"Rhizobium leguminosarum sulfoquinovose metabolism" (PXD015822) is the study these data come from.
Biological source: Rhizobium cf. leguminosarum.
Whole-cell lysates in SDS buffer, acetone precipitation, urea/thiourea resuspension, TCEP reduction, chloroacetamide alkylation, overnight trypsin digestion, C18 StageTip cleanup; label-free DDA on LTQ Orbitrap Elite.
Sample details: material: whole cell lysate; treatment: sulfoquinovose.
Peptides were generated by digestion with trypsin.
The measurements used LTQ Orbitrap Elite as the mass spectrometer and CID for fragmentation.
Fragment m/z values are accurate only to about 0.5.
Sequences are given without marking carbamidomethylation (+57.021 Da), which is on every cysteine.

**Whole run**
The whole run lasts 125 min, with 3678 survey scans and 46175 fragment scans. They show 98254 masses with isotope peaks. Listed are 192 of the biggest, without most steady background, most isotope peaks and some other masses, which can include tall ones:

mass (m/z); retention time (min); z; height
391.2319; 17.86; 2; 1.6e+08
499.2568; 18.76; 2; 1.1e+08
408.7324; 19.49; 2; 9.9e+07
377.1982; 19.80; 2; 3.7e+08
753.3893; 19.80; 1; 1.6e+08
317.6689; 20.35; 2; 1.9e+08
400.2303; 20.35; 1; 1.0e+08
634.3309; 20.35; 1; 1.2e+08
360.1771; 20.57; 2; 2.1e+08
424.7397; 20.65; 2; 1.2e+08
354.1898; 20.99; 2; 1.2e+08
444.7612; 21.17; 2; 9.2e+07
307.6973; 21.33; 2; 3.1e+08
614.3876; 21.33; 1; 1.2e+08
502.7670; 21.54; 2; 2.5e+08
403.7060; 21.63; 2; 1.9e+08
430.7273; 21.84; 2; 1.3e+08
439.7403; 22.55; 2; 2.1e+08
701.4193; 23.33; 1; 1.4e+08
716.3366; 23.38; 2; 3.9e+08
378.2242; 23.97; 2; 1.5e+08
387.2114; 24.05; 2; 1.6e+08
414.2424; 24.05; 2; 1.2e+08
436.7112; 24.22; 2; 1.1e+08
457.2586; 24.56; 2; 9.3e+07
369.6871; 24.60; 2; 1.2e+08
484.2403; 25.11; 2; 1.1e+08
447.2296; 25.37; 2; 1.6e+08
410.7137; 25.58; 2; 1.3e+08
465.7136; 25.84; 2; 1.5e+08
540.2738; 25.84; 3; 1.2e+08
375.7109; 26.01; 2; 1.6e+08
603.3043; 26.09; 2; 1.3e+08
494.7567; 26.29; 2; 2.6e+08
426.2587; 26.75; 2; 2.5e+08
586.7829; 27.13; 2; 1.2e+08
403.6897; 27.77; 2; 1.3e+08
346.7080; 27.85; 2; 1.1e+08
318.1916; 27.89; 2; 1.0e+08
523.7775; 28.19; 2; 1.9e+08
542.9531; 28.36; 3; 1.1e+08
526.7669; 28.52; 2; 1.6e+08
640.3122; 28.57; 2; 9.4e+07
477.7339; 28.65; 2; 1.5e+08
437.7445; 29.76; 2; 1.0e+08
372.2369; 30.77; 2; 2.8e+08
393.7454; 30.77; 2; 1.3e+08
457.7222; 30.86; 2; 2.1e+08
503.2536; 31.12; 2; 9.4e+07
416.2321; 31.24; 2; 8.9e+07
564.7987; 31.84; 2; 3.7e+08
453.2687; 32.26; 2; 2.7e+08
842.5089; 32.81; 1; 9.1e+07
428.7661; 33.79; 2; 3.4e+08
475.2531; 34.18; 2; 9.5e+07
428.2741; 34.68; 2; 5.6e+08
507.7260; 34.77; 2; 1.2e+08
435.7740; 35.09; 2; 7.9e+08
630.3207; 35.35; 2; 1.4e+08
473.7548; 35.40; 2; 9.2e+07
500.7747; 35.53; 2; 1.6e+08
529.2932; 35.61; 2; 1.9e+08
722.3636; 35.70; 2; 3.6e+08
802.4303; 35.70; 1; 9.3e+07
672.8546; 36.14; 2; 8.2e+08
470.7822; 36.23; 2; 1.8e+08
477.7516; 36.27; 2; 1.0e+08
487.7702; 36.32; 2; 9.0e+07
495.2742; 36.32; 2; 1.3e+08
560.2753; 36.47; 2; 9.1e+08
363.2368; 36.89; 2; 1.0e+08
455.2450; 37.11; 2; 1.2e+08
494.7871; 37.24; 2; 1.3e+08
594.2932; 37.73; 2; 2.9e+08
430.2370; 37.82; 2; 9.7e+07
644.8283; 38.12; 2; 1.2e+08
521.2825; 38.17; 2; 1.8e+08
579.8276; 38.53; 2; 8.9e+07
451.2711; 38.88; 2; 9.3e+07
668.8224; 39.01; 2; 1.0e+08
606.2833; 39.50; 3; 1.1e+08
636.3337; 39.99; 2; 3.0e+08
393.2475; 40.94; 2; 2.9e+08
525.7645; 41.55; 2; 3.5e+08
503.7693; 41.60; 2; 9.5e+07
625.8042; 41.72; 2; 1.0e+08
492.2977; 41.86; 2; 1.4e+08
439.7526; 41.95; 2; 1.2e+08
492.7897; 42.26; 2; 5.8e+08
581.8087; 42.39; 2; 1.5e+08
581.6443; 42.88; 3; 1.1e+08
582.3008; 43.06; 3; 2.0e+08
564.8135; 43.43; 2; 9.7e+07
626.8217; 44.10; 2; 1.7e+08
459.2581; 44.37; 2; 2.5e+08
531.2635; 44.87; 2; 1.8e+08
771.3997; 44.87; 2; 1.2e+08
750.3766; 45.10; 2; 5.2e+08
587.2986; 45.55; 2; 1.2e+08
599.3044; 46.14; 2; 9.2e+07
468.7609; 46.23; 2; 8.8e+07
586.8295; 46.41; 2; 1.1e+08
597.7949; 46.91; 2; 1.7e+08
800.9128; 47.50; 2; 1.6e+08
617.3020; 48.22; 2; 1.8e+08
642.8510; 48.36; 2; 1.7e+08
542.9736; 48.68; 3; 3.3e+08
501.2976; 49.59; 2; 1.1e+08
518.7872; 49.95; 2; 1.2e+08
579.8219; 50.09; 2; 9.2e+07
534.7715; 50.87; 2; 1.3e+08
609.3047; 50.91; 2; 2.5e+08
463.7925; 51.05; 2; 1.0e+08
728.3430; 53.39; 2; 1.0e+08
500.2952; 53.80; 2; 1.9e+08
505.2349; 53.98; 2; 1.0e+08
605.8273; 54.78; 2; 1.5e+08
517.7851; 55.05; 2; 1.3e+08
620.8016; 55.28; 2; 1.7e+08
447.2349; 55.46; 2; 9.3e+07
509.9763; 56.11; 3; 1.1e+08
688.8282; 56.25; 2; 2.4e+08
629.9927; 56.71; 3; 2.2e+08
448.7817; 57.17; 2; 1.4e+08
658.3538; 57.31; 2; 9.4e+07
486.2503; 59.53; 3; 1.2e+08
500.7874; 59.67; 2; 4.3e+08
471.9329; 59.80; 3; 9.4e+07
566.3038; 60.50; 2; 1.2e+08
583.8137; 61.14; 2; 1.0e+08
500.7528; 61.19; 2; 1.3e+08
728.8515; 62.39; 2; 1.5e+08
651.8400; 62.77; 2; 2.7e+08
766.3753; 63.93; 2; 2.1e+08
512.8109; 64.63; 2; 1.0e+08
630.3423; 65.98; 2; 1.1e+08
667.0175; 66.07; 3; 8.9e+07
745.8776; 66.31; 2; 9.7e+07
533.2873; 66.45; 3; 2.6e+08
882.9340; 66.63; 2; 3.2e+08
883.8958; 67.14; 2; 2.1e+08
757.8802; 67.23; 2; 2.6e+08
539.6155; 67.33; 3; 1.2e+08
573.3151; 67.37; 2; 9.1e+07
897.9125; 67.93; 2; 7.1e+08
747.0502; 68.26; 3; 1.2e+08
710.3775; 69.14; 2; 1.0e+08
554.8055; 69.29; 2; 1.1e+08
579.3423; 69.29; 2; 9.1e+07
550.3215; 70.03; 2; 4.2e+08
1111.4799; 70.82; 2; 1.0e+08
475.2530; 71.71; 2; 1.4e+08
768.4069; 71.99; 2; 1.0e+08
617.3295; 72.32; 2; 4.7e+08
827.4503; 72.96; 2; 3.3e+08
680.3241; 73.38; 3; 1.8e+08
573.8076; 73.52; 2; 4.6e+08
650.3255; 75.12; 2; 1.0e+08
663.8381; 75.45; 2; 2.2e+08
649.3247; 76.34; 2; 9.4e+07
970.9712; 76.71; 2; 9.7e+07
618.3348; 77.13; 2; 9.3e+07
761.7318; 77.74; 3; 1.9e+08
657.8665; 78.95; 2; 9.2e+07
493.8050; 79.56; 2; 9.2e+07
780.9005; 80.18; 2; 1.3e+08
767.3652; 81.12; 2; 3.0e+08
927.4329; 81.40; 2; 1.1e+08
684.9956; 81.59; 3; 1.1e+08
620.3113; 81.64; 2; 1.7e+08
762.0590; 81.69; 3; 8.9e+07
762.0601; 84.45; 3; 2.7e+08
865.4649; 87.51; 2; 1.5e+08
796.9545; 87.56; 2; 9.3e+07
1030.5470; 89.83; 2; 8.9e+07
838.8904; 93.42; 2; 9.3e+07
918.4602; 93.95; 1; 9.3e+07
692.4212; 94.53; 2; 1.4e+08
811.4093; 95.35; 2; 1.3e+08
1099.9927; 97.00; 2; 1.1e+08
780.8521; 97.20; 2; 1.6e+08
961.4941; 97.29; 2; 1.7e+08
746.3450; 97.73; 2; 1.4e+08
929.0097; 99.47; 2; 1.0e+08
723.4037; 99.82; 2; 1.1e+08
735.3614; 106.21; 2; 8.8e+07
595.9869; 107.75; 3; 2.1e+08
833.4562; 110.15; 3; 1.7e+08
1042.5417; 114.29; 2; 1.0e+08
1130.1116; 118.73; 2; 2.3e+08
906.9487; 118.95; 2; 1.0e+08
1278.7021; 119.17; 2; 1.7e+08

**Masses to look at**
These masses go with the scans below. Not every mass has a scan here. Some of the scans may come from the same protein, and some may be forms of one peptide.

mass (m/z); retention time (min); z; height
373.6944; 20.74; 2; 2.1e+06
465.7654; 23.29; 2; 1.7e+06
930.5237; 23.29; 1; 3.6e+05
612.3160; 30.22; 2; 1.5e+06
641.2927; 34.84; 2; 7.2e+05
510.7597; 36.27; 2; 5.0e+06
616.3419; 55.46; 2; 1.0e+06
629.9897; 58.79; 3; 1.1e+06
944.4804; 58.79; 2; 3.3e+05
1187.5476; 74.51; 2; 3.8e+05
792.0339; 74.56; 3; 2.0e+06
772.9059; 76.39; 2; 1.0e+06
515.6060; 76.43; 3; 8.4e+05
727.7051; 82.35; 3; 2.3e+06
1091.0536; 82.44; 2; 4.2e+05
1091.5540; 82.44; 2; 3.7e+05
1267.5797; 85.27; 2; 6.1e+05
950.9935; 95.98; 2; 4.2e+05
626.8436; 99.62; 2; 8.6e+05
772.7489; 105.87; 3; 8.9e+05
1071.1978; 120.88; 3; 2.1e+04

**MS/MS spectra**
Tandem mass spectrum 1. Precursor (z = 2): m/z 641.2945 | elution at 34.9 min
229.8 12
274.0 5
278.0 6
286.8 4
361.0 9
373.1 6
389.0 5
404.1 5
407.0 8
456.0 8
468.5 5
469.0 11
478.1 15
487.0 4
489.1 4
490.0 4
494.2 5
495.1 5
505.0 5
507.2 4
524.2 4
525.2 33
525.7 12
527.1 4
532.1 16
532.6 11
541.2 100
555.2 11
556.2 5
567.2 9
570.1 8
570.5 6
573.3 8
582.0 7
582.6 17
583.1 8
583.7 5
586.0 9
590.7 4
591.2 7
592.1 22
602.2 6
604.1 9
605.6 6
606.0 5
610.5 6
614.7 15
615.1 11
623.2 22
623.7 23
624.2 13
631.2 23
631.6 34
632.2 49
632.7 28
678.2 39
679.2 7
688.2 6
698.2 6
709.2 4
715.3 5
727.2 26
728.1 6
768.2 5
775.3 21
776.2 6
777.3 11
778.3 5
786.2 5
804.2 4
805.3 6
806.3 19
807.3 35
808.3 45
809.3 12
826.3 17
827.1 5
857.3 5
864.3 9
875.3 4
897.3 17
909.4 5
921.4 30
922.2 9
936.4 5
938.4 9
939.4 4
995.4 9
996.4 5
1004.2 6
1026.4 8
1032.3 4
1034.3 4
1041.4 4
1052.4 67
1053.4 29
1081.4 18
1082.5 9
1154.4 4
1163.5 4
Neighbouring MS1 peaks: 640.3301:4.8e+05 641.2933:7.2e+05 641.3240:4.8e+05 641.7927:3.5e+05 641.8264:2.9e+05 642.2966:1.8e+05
Peaks accounted for: none made
Peptide: no reliable match

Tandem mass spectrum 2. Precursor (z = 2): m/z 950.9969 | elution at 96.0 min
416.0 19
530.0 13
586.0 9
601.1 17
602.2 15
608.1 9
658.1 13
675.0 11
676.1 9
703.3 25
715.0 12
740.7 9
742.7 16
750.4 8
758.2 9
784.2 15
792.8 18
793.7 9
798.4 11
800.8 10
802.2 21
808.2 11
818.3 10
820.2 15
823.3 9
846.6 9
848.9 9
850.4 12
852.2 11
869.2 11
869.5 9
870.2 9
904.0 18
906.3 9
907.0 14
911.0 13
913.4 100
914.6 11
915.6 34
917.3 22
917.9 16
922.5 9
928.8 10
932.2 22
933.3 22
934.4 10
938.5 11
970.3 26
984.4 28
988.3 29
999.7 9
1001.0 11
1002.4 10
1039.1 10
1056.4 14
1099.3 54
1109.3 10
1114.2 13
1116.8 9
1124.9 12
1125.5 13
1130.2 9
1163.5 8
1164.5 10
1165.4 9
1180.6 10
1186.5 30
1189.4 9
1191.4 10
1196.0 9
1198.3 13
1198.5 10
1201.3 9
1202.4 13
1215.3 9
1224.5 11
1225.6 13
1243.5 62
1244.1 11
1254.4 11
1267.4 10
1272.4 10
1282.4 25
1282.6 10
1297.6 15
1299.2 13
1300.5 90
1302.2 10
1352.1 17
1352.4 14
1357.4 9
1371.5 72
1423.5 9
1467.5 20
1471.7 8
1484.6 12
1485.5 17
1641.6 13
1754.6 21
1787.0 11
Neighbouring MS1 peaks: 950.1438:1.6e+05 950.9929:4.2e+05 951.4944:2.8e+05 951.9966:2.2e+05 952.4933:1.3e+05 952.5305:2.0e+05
Peaks accounted for:
mz,ion
416.0,y4+
601.1,b6+
602.2,y5+
658.1,b7+
703.3,y6+
784.2,b9-H2O+
802.2,b9+
808.2,y16++
913.4,y8+
915.6,y18++
917.3,b10+
970.3,b11-H2O+
984.4,y9+
988.3,b11+
1099.3,y10+
1186.5,y11+
1198.5,b13+
1243.5,y12+
1300.5,y13+
1371.5,y14+
1484.6,y15+
1485.5,b15+
1641.6,b17+
Peptide: ADVMLAGGSDAPLTWGVLK
How sure: 0.99
Protein: Nodulation protein E (EHI47_32995, A0A444HL37, Rhizobium leguminosarum)

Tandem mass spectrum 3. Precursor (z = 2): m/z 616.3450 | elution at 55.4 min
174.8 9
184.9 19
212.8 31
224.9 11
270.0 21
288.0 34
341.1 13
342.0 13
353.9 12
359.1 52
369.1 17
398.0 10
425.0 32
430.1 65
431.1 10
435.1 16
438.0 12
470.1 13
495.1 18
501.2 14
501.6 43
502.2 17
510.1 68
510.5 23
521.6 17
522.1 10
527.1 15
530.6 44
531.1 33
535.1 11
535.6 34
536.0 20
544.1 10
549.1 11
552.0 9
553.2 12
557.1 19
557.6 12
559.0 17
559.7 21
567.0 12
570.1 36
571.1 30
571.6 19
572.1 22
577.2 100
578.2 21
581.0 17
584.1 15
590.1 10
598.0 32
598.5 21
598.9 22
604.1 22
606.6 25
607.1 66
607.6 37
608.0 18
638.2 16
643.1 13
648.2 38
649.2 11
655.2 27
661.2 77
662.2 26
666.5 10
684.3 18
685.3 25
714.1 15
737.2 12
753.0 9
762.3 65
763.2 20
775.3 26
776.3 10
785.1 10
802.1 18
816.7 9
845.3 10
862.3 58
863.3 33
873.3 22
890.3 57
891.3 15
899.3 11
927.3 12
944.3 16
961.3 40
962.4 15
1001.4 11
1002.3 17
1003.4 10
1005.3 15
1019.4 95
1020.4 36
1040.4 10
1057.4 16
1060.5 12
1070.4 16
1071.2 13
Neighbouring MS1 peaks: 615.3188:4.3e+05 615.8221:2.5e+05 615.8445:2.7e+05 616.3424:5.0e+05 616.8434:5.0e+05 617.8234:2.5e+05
Peaks accounted for: none made
Peptide: unknown

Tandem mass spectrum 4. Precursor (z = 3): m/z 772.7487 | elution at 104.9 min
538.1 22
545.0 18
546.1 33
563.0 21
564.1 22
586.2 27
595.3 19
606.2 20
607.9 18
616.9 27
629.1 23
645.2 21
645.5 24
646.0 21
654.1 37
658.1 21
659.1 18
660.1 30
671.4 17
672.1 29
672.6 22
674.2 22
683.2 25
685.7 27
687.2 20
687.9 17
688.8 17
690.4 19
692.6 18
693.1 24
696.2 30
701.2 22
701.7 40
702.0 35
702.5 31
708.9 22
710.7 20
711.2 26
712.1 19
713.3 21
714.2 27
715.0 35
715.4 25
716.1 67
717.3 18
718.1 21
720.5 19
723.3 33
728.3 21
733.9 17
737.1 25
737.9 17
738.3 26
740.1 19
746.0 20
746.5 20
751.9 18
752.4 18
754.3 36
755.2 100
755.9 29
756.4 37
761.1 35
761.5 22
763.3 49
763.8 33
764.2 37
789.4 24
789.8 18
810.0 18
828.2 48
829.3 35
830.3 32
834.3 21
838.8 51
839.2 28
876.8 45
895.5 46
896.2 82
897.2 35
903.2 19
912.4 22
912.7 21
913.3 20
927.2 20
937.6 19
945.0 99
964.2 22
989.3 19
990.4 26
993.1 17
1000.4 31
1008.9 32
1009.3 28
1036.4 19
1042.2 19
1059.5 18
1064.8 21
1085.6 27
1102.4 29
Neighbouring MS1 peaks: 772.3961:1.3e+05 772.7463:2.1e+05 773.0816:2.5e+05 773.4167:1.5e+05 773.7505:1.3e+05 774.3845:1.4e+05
Peaks accounted for: none made
Peptide: no confident match

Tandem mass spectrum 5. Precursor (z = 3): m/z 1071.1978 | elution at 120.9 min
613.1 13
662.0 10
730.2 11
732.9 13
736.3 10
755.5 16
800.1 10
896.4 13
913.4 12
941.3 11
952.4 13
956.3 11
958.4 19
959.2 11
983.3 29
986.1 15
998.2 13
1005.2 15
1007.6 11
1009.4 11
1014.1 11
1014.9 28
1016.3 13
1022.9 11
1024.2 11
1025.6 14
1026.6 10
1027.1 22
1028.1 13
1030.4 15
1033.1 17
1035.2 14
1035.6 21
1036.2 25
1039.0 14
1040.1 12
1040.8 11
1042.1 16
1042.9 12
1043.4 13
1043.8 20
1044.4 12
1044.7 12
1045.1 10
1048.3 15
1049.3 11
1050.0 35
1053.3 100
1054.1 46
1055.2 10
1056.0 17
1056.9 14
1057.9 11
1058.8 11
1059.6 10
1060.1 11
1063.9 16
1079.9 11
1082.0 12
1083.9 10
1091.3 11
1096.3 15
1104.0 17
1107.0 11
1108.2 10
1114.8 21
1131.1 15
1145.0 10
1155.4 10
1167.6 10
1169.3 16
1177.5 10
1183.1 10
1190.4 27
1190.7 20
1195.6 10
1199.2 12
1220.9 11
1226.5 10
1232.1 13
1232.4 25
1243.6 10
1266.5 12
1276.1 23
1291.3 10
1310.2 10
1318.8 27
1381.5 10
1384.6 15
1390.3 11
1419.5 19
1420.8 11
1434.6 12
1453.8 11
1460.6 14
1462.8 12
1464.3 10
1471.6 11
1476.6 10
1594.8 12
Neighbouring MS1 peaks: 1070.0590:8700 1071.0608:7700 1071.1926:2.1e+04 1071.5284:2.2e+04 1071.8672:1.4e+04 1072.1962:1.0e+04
Peaks accounted for: none made
Peptide: no confident match

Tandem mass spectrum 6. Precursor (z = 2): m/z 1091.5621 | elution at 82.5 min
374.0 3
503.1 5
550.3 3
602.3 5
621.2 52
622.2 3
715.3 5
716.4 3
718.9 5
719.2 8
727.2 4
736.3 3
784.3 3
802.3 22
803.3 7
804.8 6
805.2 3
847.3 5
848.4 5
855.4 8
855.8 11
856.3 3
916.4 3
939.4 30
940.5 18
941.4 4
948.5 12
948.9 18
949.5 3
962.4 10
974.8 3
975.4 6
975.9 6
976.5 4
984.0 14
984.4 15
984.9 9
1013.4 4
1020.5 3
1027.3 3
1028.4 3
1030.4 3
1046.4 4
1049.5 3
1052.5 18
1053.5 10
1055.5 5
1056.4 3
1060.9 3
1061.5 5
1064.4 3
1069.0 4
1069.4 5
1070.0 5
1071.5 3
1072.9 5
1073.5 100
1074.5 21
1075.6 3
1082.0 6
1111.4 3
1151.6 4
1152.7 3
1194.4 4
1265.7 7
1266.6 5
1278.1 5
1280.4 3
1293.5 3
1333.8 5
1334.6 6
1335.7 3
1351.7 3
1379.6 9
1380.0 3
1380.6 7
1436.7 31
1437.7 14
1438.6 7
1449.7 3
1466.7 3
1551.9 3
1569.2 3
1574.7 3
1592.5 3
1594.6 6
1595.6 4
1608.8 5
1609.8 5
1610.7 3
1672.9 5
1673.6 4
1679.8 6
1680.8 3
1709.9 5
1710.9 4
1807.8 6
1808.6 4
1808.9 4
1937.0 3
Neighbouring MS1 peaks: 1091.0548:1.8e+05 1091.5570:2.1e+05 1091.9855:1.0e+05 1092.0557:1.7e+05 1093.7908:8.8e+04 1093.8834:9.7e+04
Peaks accounted for:
mz,ion
374.0,y4+
503.1,y5+
715.3,y7+
716.4,y7+ isotope
718.9,y14++
727.2,b7-H2O+
802.3,b8+ or y8+
855.8,y17++
916.4,b9+
939.4,y9+
940.5,y9+ isotope
948.9,y18++
984.4,y19++
1013.4,b10-NH3+
1030.4,b10+
1052.5,y10+
1053.5,y10+ isotope
1082.0,prec-H2O++
1111.4,b11-H2O+
1151.6,y11+
1152.7,y11+ isotope
1265.7,y12+
1266.6,y12+ isotope
1379.6,b13+ or y13+
1436.7,y14+
1437.7,y14+ isotope
1449.7,b14-NH3+
1466.7,b14+
1608.8,y16+
1609.8,y16+ isotope
1709.9,y17+
1710.9,y17+ isotope
1807.8,b17+
Peptide: TIAWTGDGNNVLHSLVEGAAR as its M+1 isotope
How sure: 0.90
Protein: Ornithine carbamoyltransferase (argF, A0A7Y2W977, Rhizobium laguerreae)

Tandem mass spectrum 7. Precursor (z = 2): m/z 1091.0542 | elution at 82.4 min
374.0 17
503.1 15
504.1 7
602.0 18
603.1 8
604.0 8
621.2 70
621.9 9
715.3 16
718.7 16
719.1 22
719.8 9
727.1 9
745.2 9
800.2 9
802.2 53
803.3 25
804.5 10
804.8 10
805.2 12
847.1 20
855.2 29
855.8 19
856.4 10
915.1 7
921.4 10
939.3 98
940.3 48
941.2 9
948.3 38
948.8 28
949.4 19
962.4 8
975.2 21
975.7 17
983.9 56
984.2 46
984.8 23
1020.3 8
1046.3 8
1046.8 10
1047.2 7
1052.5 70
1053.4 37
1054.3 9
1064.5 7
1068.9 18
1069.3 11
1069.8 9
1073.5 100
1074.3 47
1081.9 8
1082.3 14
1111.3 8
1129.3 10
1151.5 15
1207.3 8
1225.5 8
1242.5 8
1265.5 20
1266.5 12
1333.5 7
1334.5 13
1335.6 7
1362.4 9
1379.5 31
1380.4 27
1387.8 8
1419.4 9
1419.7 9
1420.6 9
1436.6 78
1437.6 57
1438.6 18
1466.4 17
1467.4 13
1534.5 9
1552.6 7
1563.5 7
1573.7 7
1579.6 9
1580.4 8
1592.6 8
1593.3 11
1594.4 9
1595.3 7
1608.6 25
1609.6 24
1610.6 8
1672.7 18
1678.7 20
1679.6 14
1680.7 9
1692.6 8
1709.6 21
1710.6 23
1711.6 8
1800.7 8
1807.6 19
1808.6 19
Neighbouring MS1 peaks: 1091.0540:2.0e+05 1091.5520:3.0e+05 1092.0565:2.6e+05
Peaks accounted for:
mz,ion
374.0,y4+
503.1,y5+
602.0,y6+ or a6+
715.3,y7+
718.7,y14++
727.1,b7-H2O+
745.2,b7+
802.2,y8+ or b8+
804.8,y16++
855.2,y17++
939.3,y9+
940.3,y9+ isotope
948.3,y18++
983.9,y19++
1052.5,y10+
1053.4,y10+ isotope
1081.9,prec-H2O++
1111.3,b11-H2O+
1129.3,b11+
1151.5,y11+
1225.5,b12-NH3+
1242.5,b12+
1265.5,y12+
1266.5,y12+ isotope
1362.4,b13-NH3+
1379.5,y13+ or b13+
1436.6,y14+
1437.6,y14+ isotope
1466.4,b14+
1467.4,b14+ isotope
1579.6,b15+
1580.4,b15+ isotope
1608.6,y16+
1609.6,y16+ isotope
1678.7,b16+
1679.6,b16+ isotope
1692.6,y17-NH3+
1709.6,y17+
1710.6,y17+ isotope
1807.6,b17+
1808.6,b17+ isotope
Peptide: TIAWTGDGNNVLHSLVEGAAR
How sure: 0.99
Protein: Ornithine carbamoyltransferase (argF, A0A7Y2W977, Rhizobium laguerreae)

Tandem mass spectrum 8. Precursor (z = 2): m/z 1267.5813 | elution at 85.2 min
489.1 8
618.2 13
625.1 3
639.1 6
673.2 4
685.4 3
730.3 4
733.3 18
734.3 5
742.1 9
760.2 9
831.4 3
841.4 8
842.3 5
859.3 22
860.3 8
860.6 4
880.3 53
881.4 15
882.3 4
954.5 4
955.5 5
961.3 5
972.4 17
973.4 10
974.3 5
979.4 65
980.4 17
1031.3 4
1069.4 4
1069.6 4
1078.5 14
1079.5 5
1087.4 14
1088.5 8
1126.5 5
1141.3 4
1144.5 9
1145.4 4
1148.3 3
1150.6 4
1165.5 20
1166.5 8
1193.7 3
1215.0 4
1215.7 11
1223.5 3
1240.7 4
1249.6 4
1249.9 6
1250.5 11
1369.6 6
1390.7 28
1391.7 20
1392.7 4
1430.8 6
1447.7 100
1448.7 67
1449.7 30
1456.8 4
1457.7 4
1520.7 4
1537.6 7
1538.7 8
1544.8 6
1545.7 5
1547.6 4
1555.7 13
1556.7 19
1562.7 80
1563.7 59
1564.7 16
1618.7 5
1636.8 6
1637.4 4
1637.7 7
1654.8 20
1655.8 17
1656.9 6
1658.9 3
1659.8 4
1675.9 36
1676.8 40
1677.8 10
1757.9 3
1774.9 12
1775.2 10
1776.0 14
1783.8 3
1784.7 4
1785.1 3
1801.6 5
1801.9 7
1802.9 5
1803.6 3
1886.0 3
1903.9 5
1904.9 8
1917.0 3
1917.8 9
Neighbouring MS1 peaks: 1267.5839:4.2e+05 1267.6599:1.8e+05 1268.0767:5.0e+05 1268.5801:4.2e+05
Peaks accounted for:
mz,ion
489.1,y4+
618.2,y5+
733.3,y6+
734.3,y6+ isotope
742.1,b7-H2O+
760.2,b7+
831.4,a8+
841.4,b8-H2O+
859.3,b8+
860.3,b8+ isotope
880.3,y7+
881.4,y7+ isotope
954.5,b9-H2O+
961.3,y8-H2O+
972.4,b9+
973.4,b9+ isotope
979.4,y8+
980.4,y8+ isotope
1069.4,b10-H2O+
1078.5,y9+
1079.5,y9+ isotope
1087.4,b10+
1088.5,b10+ isotope
1126.5,b11-H2O+
1144.5,b11+
1145.4,b11+ isotope
1165.5,y10+
1166.5,y10+ isotope
1223.5,b12-H2O+
1369.6,b13+
1390.7,y12+
1391.7,y12+ isotope
1447.7,y13+
1448.7,y13+ isotope
1537.6,b15-H2O+
1538.7,b15-NH3+
1555.7,b15+
1562.7,y14+
1563.7,y14+ isotope
1636.8,b16-H2O+
1637.7,b16-NH3+
1654.8,b16+
1655.8,b16+ isotope
1675.9,y15+
1676.8,y15+ isotope
1757.9,y16-NH3+
1774.9,y16+
1783.8,b17-H2O+
1784.7,b17-H2O+ isotope
1801.9,b17+
1802.9,b17+ isotope
1886.0,y17-H2O+
1903.9,y17+
1917.0,b18+
Peptide: GEEVTDEVIDGPQSVVFDEAENR
How sure: 0.99
Protein: Ornithine carbamoyltransferase (argF, A0A7Y2W977, Rhizobium laguerreae)

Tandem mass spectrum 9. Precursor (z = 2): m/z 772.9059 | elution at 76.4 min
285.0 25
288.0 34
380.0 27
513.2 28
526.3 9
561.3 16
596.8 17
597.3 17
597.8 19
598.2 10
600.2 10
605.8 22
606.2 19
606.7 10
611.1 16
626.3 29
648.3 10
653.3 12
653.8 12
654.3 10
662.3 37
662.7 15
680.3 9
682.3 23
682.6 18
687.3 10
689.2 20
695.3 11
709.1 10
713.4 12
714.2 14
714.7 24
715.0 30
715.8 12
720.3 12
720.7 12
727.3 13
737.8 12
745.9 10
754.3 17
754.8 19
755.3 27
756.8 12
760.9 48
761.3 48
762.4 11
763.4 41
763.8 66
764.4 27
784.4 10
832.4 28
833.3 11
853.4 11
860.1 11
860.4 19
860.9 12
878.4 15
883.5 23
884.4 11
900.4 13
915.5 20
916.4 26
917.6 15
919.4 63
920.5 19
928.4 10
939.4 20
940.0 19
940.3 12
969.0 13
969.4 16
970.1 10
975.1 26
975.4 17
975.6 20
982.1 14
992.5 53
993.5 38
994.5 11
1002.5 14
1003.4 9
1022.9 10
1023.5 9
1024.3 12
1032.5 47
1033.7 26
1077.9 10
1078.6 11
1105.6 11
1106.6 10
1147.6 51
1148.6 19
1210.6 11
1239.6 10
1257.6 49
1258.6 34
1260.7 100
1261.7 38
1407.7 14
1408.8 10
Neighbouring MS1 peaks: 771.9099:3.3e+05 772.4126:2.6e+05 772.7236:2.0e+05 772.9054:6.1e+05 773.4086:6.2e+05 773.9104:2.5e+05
Peaks accounted for:
mz,ion
285.0,b2+
288.0,y2+
513.2,b4+
561.3,y5+
626.3,b5+
662.3,y6+
695.3,b6-H2O+
713.4,b6+
761.3,y7+
762.4,y7+ isotope
763.8,prec-H2O++
784.4,b7+
832.4,y8+
833.3,y8+ isotope
883.5,b8+
884.4,b8+ isotope
919.4,y9+
920.5,y9+ isotope
1032.5,y10+
1033.7,y10+ isotope
1147.6,y11+
1148.6,y11+ isotope
1239.6,b12-H2O+
1257.6,b12+
1258.6,b12+ isotope
1260.7,y12+
1261.7,y12+ isotope
1407.7,y13+
1408.8,y13+ isotope
Peptide: HFLDLSAVTSADLR
How sure: 0.99
Protein: Ornithine carbamoyltransferase (argF, A0A7Y2W977, Rhizobium laguerreae)

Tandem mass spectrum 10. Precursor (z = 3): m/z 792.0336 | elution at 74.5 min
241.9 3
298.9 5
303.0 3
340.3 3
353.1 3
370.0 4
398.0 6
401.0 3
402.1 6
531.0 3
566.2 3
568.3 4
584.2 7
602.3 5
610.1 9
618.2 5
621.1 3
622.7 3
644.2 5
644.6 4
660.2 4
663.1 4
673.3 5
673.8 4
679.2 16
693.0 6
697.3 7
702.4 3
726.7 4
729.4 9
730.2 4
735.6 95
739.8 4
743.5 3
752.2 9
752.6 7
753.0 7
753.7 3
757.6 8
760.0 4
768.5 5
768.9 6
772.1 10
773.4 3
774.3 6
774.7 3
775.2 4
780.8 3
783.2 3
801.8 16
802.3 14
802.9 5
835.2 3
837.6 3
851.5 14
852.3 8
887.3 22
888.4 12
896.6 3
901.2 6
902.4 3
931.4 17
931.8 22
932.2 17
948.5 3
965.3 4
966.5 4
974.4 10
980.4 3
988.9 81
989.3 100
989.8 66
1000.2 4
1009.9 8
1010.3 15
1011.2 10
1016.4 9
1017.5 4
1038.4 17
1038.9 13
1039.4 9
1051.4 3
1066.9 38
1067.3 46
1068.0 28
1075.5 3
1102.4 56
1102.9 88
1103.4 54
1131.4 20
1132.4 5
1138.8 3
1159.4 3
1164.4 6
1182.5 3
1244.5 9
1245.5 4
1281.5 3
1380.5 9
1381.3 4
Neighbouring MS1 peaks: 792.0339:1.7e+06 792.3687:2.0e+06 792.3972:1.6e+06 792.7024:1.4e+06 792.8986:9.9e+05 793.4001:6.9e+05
Peaks accounted for:
mz,ion
673.3,b7+
735.6,y19+++
752.2,y12++
772.1,b15-H2O++ or b8+
801.8,y13++
851.5,y14++
931.8,y15++
989.3,y16++
1038.4,y17++
1067.3,y18++
1102.9,y19++
Peptide: AVAGVDCVVTDTWVSMNQEHR
How sure: 0.99
Protein: Ornithine carbamoyltransferase (argF, A0A7Y2W977, Rhizobium laguerreae)

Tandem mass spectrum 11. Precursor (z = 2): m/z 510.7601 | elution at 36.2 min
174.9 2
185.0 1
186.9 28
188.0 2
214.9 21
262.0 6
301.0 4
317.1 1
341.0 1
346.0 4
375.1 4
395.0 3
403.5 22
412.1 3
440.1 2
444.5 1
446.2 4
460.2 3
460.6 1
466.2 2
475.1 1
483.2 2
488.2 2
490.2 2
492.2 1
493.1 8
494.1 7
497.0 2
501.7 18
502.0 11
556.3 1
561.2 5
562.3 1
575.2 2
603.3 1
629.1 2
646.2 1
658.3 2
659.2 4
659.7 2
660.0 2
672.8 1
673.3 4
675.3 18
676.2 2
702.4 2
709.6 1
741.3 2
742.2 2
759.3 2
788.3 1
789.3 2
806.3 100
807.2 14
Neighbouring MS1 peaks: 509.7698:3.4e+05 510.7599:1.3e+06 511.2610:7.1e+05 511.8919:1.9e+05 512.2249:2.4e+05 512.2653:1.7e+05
Peaks accounted for:
mz,ion
186.9,a2+
214.9,b2+
262.0,y2+
346.0,b3+
375.1,y3+
403.5,y7++
446.2,y4+
460.2,b4+
501.7,prec-H2O++
561.2,y5+
562.3,y5+ isotope
575.2,b5+
658.3,y6-NH3+
675.3,y6+
676.2,y6+ isotope
759.3,b7+
789.3,y7-NH3+
806.3,y7+
807.2,y7+ isotope
Peptide: TIMNDALSR
How sure: 0.99
Protein: Ornithine carbamoyltransferase (argF, A0A7Y2W977, Rhizobium laguerreae)

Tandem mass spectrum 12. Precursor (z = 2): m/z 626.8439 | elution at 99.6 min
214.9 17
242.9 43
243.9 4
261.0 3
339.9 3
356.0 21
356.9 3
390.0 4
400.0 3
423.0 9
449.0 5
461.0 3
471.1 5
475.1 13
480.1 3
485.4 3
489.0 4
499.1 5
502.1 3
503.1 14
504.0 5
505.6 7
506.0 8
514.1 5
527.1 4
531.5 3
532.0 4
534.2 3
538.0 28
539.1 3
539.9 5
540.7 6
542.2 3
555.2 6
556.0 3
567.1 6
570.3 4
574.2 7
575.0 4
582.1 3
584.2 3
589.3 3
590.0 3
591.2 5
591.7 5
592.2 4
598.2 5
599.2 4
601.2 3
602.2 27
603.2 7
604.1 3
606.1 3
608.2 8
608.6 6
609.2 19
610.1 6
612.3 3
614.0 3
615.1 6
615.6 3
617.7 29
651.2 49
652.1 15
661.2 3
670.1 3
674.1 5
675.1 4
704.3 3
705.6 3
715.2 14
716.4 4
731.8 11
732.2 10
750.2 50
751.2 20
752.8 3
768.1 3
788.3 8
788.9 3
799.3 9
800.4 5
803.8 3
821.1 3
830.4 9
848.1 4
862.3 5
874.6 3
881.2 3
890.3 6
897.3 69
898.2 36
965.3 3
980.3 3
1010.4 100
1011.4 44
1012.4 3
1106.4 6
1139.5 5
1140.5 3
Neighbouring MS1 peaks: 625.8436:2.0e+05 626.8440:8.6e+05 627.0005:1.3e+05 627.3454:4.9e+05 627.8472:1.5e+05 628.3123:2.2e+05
Peaks accounted for:
mz,ion
214.9,a2+
242.9,b2+
356.0,b3+
356.9,b3+ isotope
423.0,y3+
475.1,a4+
503.1,b4+
504.0,b4+ isotope
506.0,y8++
538.0,y4+
539.1,y4+ isotope
574.2,a5+
584.2,b5-H2O+
602.2,b5+
603.2,b5+ isotope
617.7,prec-H2O++
651.2,y5+
652.1,y5+ isotope
715.2,b6+
732.2,y6-H2O+
750.2,y6+
751.2,y6+ isotope
830.4,b7+
897.3,y7+
898.2,y7+ isotope
1010.4,y8+
1011.4,y8+ isotope
1106.4,b9+
1139.5,y9+
1140.5,y9+ isotope
Peptide: LELFVIDFEK
How sure: 0.99
Protein: CarD family transcriptional regulator (A4A59_06940, A0A154IRJ9, Rhizobium leguminosarum)

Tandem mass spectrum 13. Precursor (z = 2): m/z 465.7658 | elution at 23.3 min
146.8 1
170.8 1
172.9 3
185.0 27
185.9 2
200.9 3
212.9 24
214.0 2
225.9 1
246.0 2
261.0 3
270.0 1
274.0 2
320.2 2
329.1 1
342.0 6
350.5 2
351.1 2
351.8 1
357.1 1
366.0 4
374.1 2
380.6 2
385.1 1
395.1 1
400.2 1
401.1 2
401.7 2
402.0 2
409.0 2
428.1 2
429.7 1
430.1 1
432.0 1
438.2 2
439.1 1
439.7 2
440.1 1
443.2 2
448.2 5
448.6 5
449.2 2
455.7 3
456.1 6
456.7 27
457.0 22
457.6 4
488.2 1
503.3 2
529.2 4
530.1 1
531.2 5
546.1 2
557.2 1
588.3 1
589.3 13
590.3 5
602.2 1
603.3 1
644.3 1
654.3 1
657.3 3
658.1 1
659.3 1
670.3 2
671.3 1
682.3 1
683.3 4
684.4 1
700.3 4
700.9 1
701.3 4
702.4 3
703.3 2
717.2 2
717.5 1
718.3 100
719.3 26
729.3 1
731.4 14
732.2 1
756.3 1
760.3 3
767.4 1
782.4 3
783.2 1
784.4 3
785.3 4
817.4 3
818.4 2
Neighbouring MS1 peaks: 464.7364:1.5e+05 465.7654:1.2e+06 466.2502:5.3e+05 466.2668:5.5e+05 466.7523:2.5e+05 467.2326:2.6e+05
Peaks accounted for:
mz,ion
185.0,a2+
212.9,b2+
261.0,y2+
342.0,b3+
443.2,b4+
456.7,prec-H2O++
529.2,a5+
589.3,y5+
590.3,y5+ isotope
670.3,b6+
671.3,b6+ isotope
700.3,y6-H2O+
718.3,y6+
719.3,y6+ isotope
784.4,b7+
817.4,y7+
818.4,y7+ isotope
Peptide: LVETNLNK
How sure: 0.99
Protein: CarD family transcriptional regulator (A4A59_06940, A0A154IRJ9, Rhizobium leguminosarum)

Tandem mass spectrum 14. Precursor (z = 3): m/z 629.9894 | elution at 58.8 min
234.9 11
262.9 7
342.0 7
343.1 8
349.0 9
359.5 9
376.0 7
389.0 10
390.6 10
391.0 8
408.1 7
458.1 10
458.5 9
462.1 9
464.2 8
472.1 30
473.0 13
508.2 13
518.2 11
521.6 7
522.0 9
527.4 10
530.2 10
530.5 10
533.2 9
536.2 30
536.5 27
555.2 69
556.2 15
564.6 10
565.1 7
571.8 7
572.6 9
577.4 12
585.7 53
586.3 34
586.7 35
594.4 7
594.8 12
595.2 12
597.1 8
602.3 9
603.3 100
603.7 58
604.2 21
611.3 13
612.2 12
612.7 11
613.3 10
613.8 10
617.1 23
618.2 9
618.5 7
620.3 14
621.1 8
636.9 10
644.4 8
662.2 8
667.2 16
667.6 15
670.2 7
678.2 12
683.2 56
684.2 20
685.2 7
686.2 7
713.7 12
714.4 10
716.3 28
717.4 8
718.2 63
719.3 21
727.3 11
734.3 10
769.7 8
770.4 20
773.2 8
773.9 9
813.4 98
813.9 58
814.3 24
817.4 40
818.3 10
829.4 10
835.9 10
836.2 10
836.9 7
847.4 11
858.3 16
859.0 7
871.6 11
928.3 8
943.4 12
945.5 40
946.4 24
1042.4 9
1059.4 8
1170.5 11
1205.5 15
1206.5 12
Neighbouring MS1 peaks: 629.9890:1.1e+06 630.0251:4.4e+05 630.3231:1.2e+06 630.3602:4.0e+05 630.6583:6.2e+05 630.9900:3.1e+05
Peaks accounted for:
mz,ion
342.0,b6++
349.0,y3+
390.6,b7++
391.0,b4-NH3+
408.1,b4+
462.1,y4+
472.1,b8++
533.2,y5+
536.2,b9++
555.2,b5+
556.2,b5+ isotope
585.7,b10++
603.3,y11++
667.2,y12++
678.2,b12++
683.2,b6+
684.2,b6+ isotope
713.7,b13++
718.2,y7+
719.3,y7+ isotope
770.4,b14++
817.4,y8+
818.3,y8+ isotope
835.9,b15++
847.4,y15++
943.4,b8+
945.5,y9+
946.4,y9+ isotope
1170.5,b10+
1205.5,y11+
1206.5,y11+ isotope
Peptide: GHNVFQPYQVNAALMAK
How sure: 0.99
Protein: Ornithine carbamoyltransferase (argF, A0A7Y2W977, Rhizobium laguerreae)

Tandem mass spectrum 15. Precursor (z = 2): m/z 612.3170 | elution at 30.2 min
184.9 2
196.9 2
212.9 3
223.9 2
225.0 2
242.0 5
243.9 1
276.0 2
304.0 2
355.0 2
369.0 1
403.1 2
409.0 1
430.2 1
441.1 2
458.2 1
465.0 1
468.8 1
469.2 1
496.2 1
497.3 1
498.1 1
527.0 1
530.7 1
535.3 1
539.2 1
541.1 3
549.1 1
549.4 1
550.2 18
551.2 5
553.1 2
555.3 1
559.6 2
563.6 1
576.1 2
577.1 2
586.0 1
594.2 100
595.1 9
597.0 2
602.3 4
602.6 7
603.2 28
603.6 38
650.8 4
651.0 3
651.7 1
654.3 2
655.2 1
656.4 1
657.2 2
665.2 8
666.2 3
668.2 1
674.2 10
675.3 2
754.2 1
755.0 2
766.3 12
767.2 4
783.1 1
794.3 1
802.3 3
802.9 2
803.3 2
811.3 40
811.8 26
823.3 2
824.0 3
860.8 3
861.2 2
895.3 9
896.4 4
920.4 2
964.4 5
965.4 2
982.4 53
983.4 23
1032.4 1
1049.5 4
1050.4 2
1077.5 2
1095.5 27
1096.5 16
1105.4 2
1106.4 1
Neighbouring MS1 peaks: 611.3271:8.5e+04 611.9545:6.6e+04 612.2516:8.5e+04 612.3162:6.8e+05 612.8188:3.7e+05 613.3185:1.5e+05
Peaks accounted for:
mz,ion
242.0,b2+
441.1,b4-NH3+
541.1,b5-H2O+
550.2,y4+
551.2,y4+ isotope
603.6,prec-H2O++
657.2,b6-NH3+
665.2,y5+
666.2,y5+ isotope
674.2,b6+
675.3,b6+ isotope
766.3,y6+
767.2,y6+ isotope
895.3,y7+
896.4,y7+ isotope
964.4,y8-H2O+
982.4,y8+
983.4,y8+ isotope
1049.5,b9+
1050.4,b9+ isotope
1095.5,y9+
1096.5,y9+ isotope
Peptide: KLSETDFVER
How sure: 0.99
Protein: CarD family transcriptional regulator (A4A59_06940, A0A154IRJ9, Rhizobium leguminosarum)

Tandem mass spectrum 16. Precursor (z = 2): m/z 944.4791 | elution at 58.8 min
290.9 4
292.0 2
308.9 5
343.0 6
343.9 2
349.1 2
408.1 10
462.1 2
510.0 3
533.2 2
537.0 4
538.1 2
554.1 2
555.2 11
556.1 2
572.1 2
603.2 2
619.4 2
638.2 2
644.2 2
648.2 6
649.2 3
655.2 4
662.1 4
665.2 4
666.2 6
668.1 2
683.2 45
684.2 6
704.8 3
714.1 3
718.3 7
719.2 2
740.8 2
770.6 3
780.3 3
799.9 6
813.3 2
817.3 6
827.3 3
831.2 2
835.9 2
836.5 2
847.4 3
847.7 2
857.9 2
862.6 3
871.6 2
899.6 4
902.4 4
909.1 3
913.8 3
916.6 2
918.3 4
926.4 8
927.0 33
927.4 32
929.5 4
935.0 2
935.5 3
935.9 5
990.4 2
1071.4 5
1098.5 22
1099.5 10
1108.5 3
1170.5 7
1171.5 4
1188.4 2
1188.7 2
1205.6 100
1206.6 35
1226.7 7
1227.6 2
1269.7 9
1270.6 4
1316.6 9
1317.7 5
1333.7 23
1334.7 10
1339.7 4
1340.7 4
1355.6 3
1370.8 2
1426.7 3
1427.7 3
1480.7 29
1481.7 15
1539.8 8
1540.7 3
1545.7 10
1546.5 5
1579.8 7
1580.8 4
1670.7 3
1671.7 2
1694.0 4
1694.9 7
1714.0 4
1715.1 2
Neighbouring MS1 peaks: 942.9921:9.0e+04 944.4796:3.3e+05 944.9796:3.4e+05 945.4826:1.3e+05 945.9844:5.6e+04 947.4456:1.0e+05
The same neutral mass as scan 14, at another charge and at about the same time. Recurring here: scan 14's b10+, y3+, y4+, y5+, y7+, y8+, y11+ and y15++.
Peaks accounted for:
mz,ion
349.1,y3+
408.1,b4+
462.1,y4+
533.2,y5+
555.2,b5+
556.1,b5+ isotope
655.2,a6+
665.2,b6-H2O+
666.2,b6-NH3+
683.2,b6+
684.2,b6+ isotope
718.3,y7+
719.2,y7+ isotope
780.3,b7+
817.3,y8+
847.4,y15++
926.4,b8-NH3+
927.4,y9-H2O+
1071.4,b9+
1108.5,y10+
1170.5,b10+
1171.5,b10+ isotope
1205.6,y11+
1206.6,y11+ isotope
1316.6,y12-NH3+
1317.7,y12-NH3+ isotope
1333.7,y12+
1334.7,y12+ isotope
1355.6,b12+
1426.7,b13+
1427.7,b13+ isotope
1480.7,y13+
1481.7,y13+ isotope
1539.8,b14+
1540.7,b14+ isotope
1579.8,y14+
1580.8,y14+ isotope
1670.7,b15+
1671.7,b15+ isotope
Peptide: GHNVFQPYQVNAALMAK
How sure: 0.99
Protein: Ornithine carbamoyltransferase (argF, A0A7Y2W977, Rhizobium laguerreae)

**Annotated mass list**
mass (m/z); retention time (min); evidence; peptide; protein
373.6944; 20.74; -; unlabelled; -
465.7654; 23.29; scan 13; LVETNLNK; CarD family transcriptional regulator (A0A154IRJ9)
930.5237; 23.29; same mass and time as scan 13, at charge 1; LVETNLNK; CarD family transcriptional regulator (A0A154IRJ9)
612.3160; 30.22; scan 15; KLSETDFVER; CarD family transcriptional regulator (A0A154IRJ9)
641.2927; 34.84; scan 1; unlabelled; -
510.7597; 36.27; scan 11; TIMNDALSR; argF
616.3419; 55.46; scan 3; unlabelled; -
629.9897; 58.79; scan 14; GHNVFQPYQVNAALMAK; argF
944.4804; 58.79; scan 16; GHNVFQPYQVNAALMAK; argF
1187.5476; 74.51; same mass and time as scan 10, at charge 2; AVAGVDCVVTDTWVSMNQEHR; argF
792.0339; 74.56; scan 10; AVAGVDCVVTDTWVSMNQEHR; argF
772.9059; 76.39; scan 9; HFLDLSAVTSADLR; argF
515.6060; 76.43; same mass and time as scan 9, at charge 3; HFLDLSAVTSADLR; argF
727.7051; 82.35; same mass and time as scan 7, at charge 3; TIAWTGDGNNVLHSLVEGAAR; argF
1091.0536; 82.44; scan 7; TIAWTGDGNNVLHSLVEGAAR; argF
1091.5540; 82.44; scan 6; TIAWTGDGNNVLHSLVEGAAR as its M+1 isotope; argF
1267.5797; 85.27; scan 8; GEEVTDEVIDGPQSVVFDEAENR; argF
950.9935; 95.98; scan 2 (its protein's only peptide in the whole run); ADVMLAGGSDAPLTWGVLK; Nodulation protein E (A0A444HL37) (rests on one peptide)
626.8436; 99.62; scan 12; LELFVIDFEK; CarD family transcriptional regulator (A0A154IRJ9)
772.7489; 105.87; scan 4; unlabelled; -
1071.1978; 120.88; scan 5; unlabelled; -

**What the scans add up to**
- Scans 6, 7, 8, 9, 10, 11, 14 and 16: 6 peptides of Ornithine carbamoyltransferase (argF, A0A7Y2W977, Rhizobium laguerreae). These scans cover residues 5-27, 153-173, 212-232, 235-251 and 267-289 of its 304 residues.
- Scans 12, 13 and 15: 3 peptides of CarD family transcriptional regulator (A4A59_06940, A0A154IRJ9, Rhizobium leguminosarum). These scans cover residues 44-53, 72-81 and 165-172 of its 190 residues.